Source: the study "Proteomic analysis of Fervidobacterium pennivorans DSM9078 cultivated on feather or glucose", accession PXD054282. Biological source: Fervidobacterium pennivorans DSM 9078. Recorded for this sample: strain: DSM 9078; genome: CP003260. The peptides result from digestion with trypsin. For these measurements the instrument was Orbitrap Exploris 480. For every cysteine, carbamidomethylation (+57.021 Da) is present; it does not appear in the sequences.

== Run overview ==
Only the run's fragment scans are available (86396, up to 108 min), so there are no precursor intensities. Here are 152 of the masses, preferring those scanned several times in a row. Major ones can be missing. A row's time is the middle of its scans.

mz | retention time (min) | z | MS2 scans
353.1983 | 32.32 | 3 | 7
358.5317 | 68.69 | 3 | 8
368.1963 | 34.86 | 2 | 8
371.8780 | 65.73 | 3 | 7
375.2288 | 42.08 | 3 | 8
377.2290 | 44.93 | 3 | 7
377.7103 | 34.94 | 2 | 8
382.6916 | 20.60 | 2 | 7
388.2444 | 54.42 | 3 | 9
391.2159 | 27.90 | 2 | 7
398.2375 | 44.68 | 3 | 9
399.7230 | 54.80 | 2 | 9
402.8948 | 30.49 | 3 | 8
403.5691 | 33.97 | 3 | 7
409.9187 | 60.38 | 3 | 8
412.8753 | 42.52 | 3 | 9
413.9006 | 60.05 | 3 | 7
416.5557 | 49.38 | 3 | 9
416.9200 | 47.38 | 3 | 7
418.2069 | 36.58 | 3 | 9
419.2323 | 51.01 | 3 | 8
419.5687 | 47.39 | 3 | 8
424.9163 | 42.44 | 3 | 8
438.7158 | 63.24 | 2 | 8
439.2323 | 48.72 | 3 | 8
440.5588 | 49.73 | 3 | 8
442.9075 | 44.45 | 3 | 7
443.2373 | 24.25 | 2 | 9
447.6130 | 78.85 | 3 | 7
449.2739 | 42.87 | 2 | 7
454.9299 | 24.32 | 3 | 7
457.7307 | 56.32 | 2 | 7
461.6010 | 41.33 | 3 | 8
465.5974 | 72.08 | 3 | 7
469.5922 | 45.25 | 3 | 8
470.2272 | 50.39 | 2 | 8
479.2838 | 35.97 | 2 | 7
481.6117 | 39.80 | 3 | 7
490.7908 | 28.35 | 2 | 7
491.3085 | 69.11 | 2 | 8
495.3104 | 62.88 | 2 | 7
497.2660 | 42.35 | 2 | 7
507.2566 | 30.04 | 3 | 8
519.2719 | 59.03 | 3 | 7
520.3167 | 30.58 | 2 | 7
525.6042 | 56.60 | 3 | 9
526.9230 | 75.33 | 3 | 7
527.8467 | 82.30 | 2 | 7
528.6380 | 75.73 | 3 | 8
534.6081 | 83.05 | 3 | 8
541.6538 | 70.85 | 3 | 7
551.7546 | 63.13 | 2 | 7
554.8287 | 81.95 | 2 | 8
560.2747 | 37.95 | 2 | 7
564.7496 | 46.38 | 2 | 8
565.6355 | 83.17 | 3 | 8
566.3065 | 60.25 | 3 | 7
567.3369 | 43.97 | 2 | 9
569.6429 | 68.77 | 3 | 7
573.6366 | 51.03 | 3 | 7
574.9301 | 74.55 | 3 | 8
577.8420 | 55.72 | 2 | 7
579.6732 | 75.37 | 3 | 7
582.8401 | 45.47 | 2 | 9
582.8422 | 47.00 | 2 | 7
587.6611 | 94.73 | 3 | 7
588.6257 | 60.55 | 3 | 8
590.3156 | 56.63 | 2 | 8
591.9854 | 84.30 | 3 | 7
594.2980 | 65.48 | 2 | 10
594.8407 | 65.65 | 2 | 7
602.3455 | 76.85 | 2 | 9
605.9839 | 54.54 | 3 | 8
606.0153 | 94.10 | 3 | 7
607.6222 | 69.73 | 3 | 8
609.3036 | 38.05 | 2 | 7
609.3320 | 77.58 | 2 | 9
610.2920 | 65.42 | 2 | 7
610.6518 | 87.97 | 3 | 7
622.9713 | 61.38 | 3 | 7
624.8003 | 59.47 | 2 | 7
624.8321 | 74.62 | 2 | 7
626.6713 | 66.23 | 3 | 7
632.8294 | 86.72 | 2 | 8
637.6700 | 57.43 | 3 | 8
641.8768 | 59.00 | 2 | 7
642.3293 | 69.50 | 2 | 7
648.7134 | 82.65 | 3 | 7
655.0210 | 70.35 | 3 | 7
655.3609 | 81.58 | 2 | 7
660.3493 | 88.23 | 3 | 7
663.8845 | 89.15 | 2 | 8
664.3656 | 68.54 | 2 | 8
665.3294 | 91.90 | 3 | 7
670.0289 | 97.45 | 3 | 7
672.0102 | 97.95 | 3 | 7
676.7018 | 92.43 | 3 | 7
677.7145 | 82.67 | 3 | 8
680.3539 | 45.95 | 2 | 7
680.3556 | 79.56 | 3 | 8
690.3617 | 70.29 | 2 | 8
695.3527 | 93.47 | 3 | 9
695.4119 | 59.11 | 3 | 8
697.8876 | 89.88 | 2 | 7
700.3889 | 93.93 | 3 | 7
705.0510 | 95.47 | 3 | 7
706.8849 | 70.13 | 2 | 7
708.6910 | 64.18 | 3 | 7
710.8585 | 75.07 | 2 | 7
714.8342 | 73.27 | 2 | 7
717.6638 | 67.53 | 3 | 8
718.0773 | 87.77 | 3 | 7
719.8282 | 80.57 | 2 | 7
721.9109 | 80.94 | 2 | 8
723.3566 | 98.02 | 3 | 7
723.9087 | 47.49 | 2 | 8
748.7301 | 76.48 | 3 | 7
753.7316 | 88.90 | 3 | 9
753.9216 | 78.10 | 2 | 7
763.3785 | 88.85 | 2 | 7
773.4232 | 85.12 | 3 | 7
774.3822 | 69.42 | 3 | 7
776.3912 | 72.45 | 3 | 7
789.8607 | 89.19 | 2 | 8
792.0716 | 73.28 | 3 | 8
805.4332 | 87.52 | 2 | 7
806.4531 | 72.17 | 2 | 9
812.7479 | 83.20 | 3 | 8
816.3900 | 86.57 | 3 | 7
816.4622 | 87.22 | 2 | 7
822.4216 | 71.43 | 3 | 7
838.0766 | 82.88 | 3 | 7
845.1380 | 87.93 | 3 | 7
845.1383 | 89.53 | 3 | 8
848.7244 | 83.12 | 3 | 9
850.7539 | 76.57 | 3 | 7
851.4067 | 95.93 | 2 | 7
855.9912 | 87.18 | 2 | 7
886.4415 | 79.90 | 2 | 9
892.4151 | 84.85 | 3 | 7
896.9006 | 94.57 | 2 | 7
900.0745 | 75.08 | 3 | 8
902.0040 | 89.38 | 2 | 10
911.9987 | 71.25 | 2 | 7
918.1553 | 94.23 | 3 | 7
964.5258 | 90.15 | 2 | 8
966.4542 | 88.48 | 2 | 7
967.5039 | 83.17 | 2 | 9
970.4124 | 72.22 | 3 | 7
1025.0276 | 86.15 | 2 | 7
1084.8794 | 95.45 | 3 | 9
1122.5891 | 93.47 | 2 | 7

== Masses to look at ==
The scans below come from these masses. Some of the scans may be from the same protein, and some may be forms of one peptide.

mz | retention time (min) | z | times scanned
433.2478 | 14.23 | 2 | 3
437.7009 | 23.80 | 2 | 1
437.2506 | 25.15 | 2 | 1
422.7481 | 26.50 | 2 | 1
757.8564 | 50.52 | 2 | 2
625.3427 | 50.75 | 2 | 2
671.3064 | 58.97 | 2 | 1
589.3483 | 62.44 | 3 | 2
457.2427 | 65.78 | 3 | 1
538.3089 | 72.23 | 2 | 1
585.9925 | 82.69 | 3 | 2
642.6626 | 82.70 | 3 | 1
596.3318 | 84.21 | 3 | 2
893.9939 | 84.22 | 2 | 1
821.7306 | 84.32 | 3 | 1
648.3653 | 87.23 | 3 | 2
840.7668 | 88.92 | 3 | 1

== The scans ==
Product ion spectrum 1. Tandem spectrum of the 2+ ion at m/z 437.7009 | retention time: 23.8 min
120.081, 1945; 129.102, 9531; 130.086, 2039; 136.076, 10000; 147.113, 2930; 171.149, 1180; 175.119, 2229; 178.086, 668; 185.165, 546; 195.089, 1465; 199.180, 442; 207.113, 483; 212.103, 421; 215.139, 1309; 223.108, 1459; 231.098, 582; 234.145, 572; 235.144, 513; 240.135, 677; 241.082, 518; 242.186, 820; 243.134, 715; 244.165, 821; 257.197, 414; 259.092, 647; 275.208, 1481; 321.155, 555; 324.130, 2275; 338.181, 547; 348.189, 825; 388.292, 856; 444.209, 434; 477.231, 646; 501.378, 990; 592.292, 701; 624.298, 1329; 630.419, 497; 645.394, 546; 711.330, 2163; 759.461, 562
Possible sequences:
* YSFENSK | 0.99
From: histidine kinase (Ferpe_1800, H9UEB0)
Explained peaks:
- Imm-Y, 136.076
- y1-H2O, 129.102
- y1, 147.113
- y6, 711.330
- y1-NH3, 130.086
- Imm-F, 120.081
- a2, 223.108
- y5, 624.298
- y3, 348.189
- y4, 477.231
- y2, 234.145

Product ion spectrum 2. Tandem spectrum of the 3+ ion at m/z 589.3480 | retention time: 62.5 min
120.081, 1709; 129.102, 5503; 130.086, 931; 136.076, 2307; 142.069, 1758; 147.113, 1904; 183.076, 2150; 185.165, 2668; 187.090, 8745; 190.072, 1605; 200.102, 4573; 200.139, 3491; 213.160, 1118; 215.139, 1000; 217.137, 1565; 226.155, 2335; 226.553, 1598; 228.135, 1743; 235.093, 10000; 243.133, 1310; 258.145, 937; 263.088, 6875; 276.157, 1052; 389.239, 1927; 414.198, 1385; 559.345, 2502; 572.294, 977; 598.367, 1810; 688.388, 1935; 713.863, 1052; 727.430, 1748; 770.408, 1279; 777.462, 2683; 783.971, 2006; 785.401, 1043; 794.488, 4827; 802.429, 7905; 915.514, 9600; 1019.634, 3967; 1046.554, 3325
Possible sequences:
* AQLGLYTPKPVPINVR | 0.90
From: histidine kinase (Ferpe_1800, H9UEB0)
Explained peaks:
- y7, 794.488
- b2, 200.102
- y9, 1019.634
- y7-NH3, 777.462
- Imm-Y, 136.076
- b2-NH3, 183.076
- y14^2, 783.971
- y5, 598.367
- y13^2, 727.430
Likely also present: MMINEGLLEK (2+, m/z 589.30): y1 147.113, b2 263.088, y2 276.157, y3 389.239, y5 559.345, y6 688.388, y7 802.429, y8 915.514, y9 1046.554

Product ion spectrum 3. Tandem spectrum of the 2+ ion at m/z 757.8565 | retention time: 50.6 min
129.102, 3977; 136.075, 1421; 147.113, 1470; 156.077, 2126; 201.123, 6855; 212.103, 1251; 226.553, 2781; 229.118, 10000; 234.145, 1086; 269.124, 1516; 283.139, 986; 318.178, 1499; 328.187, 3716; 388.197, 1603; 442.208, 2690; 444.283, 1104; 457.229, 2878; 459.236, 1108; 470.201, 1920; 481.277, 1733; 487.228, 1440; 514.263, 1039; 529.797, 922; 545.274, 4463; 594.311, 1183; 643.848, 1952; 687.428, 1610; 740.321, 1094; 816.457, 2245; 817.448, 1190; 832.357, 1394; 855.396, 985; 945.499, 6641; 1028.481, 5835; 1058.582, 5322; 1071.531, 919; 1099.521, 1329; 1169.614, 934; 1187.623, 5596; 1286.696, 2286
Possible sequences: unidentified

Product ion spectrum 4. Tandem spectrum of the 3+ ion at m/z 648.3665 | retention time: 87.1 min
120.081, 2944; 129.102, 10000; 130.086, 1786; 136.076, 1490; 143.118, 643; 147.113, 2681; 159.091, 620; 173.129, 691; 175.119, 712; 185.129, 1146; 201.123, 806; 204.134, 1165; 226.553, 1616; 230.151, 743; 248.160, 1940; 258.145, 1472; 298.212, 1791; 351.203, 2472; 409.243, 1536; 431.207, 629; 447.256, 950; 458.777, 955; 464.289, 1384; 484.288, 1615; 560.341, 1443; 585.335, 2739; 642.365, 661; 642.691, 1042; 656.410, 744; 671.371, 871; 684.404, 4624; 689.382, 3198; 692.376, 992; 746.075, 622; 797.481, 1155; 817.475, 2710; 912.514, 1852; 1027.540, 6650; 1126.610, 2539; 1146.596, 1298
Possible sequences:
* RLVDTVLDDVKELAQTK | 0.99
From: histidine kinase (Ferpe_1800, H9UEB0)
Explained peaks:
- y1-H2O, 129.102
- b9, 1027.540
- b6, 684.404
- y6, 689.382
- b5, 585.335
- y7, 817.475
- y1, 147.113
- b10, 1126.610
- y2, 248.160
- b8, 912.514
- y1-NH3, 130.086
- b4, 484.288
- y7^2, 409.243
- internal KE, 258.145
- y5, 560.341
- y10, 1146.596
- b7, 797.481
- internal LA, 185.129
- precursor-NH3^3, 642.691
- b12^2, 692.376
- y8^2, 458.777
- y4, 447.256
- y6-H2O, 671.371
- internal TV, 201.123
- a6, 656.410
- y2-H2O, 230.151
- internal TV-CO, 173.129
- precursor-H2O^3, 642.365

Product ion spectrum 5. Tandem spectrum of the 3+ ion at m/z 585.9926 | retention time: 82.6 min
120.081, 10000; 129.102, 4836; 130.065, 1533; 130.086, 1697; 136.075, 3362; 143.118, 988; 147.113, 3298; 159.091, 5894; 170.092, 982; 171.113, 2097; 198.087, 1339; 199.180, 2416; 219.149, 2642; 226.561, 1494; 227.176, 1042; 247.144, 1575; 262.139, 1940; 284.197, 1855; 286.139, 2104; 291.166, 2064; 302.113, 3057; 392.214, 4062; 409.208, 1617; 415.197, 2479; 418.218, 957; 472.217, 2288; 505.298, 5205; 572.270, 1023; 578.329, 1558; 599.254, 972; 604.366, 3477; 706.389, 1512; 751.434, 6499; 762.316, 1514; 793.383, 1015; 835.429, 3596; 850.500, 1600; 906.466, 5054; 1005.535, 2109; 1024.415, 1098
Possible sequences:
* LLDHVQEAVFVLTGSK | 0.99
From: histidine kinase (Ferpe_1800, H9UEB0)
Explained peaks:
- Imm-F, 120.081
- y7, 751.434
- y5, 505.298
- b8, 906.466
- y1-H2O, 129.102
- y4, 392.214
- b7, 835.429
- y6, 604.366
- y1, 147.113
- internal VF-CO, 219.149
- a2, 199.180
- b9, 1005.535
- internal AV, 171.113
- y3, 291.166
- y1-NH3, 130.086
- y8, 850.500
- internal VF, 247.144
- b5, 578.329
- b6, 706.389
- b2, 227.176
- internal AV-CO, 143.118
- b7^2, 418.218

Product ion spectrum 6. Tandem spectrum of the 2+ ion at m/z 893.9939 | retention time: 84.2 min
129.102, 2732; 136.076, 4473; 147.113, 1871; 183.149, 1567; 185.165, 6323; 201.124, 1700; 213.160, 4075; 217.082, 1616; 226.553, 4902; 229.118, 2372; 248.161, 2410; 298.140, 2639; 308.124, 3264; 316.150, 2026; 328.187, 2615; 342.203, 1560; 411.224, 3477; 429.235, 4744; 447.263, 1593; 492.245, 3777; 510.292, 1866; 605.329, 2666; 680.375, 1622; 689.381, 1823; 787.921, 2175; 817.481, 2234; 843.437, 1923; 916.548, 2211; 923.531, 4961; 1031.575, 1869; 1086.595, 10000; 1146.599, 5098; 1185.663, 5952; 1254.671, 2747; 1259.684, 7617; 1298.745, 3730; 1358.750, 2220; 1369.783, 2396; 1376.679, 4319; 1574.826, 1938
Relative to scan 4, this peptide measures about 156.10 Da lighter. The peaks in common include that scan's y1, y2, y6, y7 and y10. Shifted by that mass: that scan's b4 to 328.187 (b3 here), b5 to 429.235 (b4 here).
Possible sequences:
* LVDTVLDDVKELAQTK | 0.99
From: histidine kinase (Ferpe_1800, H9UEB0)
Explained peaks:
- y11, 1259.684
- a2, 185.165
- y10, 1146.599
- b4, 429.235
- b2, 213.160
- b4-H2O, 411.224
- y1-H2O, 129.102
- internal VDT-H2O, 298.140
- b3, 328.187
- y2, 248.161
- internal LD, 229.118
- y7, 817.481
- y12, 1358.750
- y8, 916.548
- y14^2, 787.921
- internal VDT, 316.150
- y14, 1574.826
- y1, 147.113
- y9, 1031.575
- b5-H2O, 510.292
- y6, 689.381
- internal TV, 201.124
- internal DT, 217.082

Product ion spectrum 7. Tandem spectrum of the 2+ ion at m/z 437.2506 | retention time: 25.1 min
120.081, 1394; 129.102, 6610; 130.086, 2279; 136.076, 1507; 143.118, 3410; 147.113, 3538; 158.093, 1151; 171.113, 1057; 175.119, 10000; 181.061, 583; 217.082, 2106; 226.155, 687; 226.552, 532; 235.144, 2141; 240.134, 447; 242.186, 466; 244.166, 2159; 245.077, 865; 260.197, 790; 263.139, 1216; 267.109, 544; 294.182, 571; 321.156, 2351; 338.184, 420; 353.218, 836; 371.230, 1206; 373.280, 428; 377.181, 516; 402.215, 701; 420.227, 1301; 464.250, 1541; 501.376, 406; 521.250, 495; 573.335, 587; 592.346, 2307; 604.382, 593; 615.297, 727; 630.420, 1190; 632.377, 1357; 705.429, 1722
Possible sequences: none found

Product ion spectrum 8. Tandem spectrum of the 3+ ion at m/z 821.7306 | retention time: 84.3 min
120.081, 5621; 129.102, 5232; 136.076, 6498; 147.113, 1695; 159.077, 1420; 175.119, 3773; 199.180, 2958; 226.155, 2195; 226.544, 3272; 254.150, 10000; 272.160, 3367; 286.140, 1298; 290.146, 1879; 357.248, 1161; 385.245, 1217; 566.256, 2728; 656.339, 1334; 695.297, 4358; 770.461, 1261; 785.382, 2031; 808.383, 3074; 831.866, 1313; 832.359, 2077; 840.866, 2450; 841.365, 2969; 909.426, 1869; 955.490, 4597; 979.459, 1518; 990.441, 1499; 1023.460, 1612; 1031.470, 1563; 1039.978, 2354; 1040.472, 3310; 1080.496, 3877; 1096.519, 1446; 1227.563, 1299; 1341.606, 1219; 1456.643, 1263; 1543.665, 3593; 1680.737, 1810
Possible sequences:
* GTLIVDAIHSDNFGNTLEFEDR | 0.99
From: histidine kinase (Ferpe_1800, H9UEB0)
Explained peaks:
- b3-H2O, 254.150
- Imm-F, 120.081
- y5, 695.297
- y9, 1080.496
- y1, 175.119
- y13, 1543.665
- b3, 272.160
- y18^2 iso1, 1040.472
- y6, 808.383
- y14^2 iso1, 841.365
- y4, 566.256
- y14^2, 840.866
- y18^2, 1039.978
- y14-NH3^2, 832.359
- y2, 290.146
- y7, 909.426
- y14, 1680.737
- y18-NH3^2, 1031.470
- y17^2, 990.441
- y19^2, 1096.519
- b2, 159.077
- y14-H2O^2, 831.866
- y10, 1227.563
- internal VDA, 286.140
- y12, 1456.643
- y11, 1341.606
- b4, 385.245
- a4, 357.248

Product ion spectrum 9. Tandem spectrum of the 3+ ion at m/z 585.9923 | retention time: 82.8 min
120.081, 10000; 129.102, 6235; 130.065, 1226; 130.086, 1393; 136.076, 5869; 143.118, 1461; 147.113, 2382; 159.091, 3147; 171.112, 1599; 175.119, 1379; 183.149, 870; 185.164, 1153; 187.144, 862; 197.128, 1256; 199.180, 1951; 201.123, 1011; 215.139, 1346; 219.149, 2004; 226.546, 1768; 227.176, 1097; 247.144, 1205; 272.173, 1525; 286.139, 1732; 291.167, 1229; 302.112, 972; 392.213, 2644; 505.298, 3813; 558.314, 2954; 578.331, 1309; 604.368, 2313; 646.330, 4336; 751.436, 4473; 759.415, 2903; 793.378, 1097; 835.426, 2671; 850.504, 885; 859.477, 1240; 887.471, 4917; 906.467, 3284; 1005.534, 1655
Same precursor as scan 5 and at about the same time. Shared peaks include that scan's b9, y1, y3, y4, y5, y6, y7 and y8.
Possible sequences:
* LLDHVQEAVFVLTGSK | 0.99
From: histidine kinase (Ferpe_1800, H9UEB0)
Explained peaks:
- Imm-F, 120.081
- y1-H2O, 129.102
- y7, 751.436
- y5, 505.298
- b8, 906.467
- b7, 835.426
- y4, 392.213
- y1, 147.113
- y6, 604.368
- internal VF-CO, 219.149
- a2, 199.180
- b9, 1005.534
- internal AV, 171.112
- internal AV-CO, 143.118
- y1-NH3, 130.086
- internal LT, 215.139
- b5, 578.331
- internal LT-H2O, 197.128
- y3, 291.167
- internal VF, 247.144
- b2, 227.176
- y8, 850.504
- internal LT-CO, 187.144

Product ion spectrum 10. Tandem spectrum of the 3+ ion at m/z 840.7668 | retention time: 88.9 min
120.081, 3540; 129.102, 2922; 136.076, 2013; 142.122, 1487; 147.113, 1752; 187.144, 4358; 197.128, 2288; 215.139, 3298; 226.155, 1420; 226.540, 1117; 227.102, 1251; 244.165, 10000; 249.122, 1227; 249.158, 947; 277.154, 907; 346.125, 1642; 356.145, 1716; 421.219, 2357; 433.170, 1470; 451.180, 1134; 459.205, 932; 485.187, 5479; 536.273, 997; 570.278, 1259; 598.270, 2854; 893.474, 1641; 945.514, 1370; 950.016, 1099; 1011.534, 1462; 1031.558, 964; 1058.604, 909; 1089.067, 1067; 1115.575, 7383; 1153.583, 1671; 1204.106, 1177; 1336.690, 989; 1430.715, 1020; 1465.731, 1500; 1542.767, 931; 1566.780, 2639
Possible sequences:
* ITEDYISIRDFGVGIPEEEIPK | 0.99
From: histidine kinase (Ferpe_1800, H9UEB0)
Explained peaks:
- y2, 244.165
- internal PEEE, 485.187
- a2, 187.144
- Imm-F, 120.081
- b2, 215.139
- y1-H2O, 129.102
- internal PEEEI, 598.270
- b14, 1566.780
- y7^2, 421.219
- b2-H2O, 197.128
- Imm-Y, 136.076
- y1, 147.113
- internal PEE, 356.145
- y20^2, 1153.583
- internal TED, 346.125
- y16^2, 893.474
- y9, 1011.534
- y2-H2O, 226.155
- internal PE, 227.102
- y21^2, 1204.106
- y17^2, 950.016
- y19^2, 1089.067
- internal YI-CO, 249.158
- b4, 459.205
- internal YI, 277.154

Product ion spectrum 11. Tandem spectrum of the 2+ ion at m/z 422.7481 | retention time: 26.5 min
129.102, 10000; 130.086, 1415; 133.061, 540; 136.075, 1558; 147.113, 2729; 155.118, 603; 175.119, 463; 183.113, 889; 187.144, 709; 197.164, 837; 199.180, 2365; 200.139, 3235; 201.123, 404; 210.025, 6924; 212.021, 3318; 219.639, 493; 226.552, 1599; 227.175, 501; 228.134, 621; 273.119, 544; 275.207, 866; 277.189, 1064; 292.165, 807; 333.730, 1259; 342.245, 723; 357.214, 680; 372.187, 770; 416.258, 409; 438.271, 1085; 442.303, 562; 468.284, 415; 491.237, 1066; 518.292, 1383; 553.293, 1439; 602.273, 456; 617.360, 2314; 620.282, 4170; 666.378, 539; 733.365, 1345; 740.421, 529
Possible sequences:
* NLVSNAVK | 0.90
From: histidine kinase (Ferpe_1800, H9UEB0)
Explained peaks:
- y1-H2O, 129.102
- a2, 200.139
- y1, 147.113
- y6, 617.360
- y1-NH3, 130.086
- y5, 518.292
- internal VSNA, 372.187
- y7-NH3^2, 357.214
- b2, 228.134
- internal SNA, 273.119

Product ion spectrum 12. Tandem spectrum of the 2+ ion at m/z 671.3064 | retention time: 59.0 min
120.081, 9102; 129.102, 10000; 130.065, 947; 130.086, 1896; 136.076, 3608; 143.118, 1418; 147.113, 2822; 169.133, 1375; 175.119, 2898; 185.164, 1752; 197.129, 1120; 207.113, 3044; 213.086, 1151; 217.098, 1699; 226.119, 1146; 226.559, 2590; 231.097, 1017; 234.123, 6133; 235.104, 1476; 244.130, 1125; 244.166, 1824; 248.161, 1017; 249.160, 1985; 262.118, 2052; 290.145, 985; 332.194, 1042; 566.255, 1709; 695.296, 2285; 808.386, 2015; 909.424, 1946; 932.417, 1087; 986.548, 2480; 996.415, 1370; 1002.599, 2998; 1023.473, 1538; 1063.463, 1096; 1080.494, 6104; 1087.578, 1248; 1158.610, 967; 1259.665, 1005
Relative to scan 8, the neutral mass is about 1121.57 Da lighter. Shared peaks include that scan's y1, y2, y4, y5, y6, y7 and y9.
Possible sequences:
* NFGNTLEFEDR | 0.99
From: histidine kinase (Ferpe_1800, H9UEB0)
Explained peaks:
- Imm-F, 120.081
- a2, 234.123
- y9, 1080.494
- y1, 175.119
- y5, 695.296
- b2, 262.118
- y6, 808.386
- y7, 909.424
- y4, 566.255
- y8, 1023.473
- y9-NH3, 1063.463
- y2, 290.145

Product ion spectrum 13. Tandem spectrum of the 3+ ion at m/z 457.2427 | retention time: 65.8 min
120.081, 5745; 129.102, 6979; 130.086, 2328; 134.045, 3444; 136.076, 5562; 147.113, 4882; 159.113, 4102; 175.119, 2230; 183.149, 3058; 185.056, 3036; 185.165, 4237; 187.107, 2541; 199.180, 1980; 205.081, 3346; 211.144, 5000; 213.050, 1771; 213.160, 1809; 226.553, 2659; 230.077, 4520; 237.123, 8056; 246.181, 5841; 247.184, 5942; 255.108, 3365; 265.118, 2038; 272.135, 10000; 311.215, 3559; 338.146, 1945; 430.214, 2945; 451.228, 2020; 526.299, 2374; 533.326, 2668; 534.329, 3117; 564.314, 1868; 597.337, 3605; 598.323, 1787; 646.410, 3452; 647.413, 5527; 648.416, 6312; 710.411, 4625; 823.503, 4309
Possible sequences:
* DNMSVLIAHELK | 0.99
From: histidine kinase (Ferpe_1800, H9UEB0)
Explained peaks:
- y1-H2O, 129.102
- y1, 147.113
- y6, 710.411
- b2, 230.077
- y7, 823.503
- y5, 597.337
- y4, 526.299
- y1-NH3, 130.086
- b2-NH3, 213.050

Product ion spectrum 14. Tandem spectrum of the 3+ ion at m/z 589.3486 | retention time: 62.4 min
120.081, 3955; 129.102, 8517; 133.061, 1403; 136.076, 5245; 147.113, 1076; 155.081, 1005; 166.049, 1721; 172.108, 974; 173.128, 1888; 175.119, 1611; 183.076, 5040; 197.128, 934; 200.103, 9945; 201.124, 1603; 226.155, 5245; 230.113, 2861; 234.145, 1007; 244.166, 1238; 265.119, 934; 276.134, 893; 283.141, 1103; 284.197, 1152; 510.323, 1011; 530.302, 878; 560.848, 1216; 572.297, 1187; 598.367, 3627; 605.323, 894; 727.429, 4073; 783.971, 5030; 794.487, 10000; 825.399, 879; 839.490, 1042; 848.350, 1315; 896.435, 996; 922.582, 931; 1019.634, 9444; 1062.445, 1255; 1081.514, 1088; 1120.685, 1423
Same precursor as scan 2 and at about the same time. Shared peaks include that scan's b2, y5, y7, y9, y13^2 and y14^2.
Possible sequences:
* AQLGLYTPKPVPINVR | 0.99
From: histidine kinase (Ferpe_1800, H9UEB0)
Explained peaks:
- y7, 794.487
- b2, 200.103
- y9, 1019.634
- Imm-Y, 136.076
- internal PK, 226.155
- b2-NH3, 183.076
- y14^2, 783.971
- y13^2, 727.429
- y5, 598.367
- y1, 175.119
- y10, 1120.685
- y10^2, 560.848
- internal LGL, 284.197
- y15-NH3^2, 839.490
- y9^2, 510.323
- a2, 172.108
- internal PV, 197.128
- internal YT, 265.119
- y8, 922.582

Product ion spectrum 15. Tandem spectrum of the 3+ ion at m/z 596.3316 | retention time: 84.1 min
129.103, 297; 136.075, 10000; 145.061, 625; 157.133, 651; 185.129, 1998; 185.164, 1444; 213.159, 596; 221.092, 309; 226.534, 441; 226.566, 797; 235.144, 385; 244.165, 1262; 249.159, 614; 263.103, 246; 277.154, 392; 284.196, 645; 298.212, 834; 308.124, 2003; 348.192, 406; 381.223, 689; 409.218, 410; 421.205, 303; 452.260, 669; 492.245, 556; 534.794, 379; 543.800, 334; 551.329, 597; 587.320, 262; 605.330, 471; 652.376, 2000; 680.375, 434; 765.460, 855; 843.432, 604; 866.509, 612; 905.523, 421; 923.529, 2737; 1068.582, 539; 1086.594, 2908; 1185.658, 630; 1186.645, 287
Possible sequences:
* LVDTVLDDVKELAQTK | 0.60
* other | 0.40
From: histidine kinase (Ferpe_1800, H9UEB0), if the peptide is right
Explained peaks:
- a2, 185.164
- b2, 213.159
- b11-H2O^2, 605.330
- y1-H2O, 129.103

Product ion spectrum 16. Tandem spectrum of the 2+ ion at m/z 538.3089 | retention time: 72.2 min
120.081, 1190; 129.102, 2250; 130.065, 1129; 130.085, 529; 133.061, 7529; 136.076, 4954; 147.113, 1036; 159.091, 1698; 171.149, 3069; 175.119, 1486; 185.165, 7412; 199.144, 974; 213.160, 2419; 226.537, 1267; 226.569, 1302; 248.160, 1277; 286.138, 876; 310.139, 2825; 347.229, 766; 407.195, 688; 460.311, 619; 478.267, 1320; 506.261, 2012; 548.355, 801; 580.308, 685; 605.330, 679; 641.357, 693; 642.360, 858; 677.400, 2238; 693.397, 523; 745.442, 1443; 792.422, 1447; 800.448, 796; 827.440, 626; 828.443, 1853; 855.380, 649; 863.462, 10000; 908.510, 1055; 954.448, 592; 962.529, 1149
Possible sequences:
* LVADEFIIR | 0.99
From: histidine kinase (Ferpe_1800, H9UEB0)
Explained peaks:
- y7, 863.462
- a2, 185.165
- b2, 213.160
- y5, 677.400
- y1, 175.119
- y6, 792.422
- Imm-F, 120.081
- y8, 962.529
- internal VAD, 286.138
- y4, 548.355

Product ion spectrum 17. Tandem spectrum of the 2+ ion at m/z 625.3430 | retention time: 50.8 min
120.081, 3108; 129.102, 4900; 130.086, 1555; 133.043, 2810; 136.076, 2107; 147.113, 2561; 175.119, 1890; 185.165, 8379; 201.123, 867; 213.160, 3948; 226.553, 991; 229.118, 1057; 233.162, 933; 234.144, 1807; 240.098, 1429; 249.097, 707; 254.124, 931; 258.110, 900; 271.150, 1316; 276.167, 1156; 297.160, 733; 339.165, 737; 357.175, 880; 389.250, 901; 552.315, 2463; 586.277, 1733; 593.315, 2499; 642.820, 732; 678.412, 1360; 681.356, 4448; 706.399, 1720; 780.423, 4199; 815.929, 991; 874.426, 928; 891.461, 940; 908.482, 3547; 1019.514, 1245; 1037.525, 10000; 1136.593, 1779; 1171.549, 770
Possible sequences:
* IVEQVEYITR | 0.99
From: histidine kinase (Ferpe_1800, H9UEB0)
Explained peaks:
- y8, 1037.525
- a2, 185.165
- y5, 681.356
- y6, 780.423
- b2, 213.160
- y7, 908.482
- y4, 552.315
- Imm-Y, 136.076
- y1, 175.119
- y9, 1136.593
- internal EQ-H2O, 240.098
- y8-H2O, 1019.514
- y2, 276.167
- internal VE, 229.118
- y7-NH3, 891.461
- y3, 389.250
- internal EQ, 258.110
- internal VEQ, 357.175
- internal VE-CO, 201.123
- internal VEQ-H2O, 339.165

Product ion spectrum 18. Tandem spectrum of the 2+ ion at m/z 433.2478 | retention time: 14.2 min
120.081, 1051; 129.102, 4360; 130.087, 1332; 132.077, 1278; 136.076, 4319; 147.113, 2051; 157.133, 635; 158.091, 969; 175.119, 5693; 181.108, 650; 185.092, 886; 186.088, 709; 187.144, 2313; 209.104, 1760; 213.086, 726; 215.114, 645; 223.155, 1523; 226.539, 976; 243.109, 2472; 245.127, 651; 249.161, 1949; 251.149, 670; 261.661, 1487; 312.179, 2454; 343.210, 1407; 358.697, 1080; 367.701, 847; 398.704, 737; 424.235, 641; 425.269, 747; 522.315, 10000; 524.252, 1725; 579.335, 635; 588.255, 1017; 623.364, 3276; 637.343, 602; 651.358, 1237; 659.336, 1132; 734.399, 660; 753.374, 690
Possible sequences:
* TLYANRK | 0.35
* other | 0.65
Explained peaks:
- y1-H2O, 129.102
- Imm-Y, 136.076
- a2, 187.144
- y1, 147.113
- y1-NH3, 130.087
- y5, 651.358
- precursor-H2O^2, 424.235

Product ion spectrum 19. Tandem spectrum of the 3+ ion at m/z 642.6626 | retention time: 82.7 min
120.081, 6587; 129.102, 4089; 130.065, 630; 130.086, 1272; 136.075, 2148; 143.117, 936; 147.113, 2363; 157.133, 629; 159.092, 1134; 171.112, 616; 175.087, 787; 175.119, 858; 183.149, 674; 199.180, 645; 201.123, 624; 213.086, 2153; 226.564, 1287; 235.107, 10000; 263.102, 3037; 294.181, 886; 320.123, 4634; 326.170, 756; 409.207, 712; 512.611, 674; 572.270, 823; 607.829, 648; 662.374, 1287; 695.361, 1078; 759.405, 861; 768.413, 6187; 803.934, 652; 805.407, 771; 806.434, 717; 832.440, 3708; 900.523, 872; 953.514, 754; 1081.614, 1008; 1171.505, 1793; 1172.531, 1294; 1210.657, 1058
Possible sequences: unassigned

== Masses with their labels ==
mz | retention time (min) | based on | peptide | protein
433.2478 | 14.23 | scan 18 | TLYANRK (only a guess) | -
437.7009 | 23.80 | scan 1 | YSFENSK | histidine kinase (H9UEB0)
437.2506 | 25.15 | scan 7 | unknown | -
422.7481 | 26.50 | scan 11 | NLVSNAVK | histidine kinase (H9UEB0)
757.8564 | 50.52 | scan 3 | unknown | -
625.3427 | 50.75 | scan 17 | IVEQVEYITR | histidine kinase (H9UEB0)
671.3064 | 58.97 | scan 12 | NFGNTLEFEDR | histidine kinase (H9UEB0)
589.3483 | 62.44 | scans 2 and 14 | AQLGLYTPKPVPINVR | histidine kinase (H9UEB0)
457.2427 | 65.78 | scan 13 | DNMSVLIAHELK | histidine kinase (H9UEB0)
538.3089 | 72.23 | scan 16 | LVADEFIIR | histidine kinase (H9UEB0)
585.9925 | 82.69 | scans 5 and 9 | LLDHVQEAVFVLTGSK | histidine kinase (H9UEB0)
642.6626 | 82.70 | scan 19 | unknown | -
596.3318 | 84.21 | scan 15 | LVDTVLDDVKELAQTK (uncertain) | histidine kinase (H9UEB0), if the peptide is right
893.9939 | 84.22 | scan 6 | LVDTVLDDVKELAQTK | histidine kinase (H9UEB0)
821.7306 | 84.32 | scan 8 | GTLIVDAIHSDNFGNTLEFEDR | histidine kinase (H9UEB0)
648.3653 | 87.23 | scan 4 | RLVDTVLDDVKELAQTK | histidine kinase (H9UEB0)
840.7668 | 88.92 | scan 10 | ITEDYISIRDFGVGIPEEEIPK | histidine kinase (H9UEB0)

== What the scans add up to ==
- Scans 1, 2, 4, 5, 6, 8, 9, 10, 11, 12, 13, 14, 16 and 17: 12 peptides of histidine kinase (Ferpe_1800, H9UEB0). These scans cover residues 20-35, 64-85, 124-135, 174-216, 229-237, 242-256 and 261-282 of its 337 residues. Scan 15 may belong here too.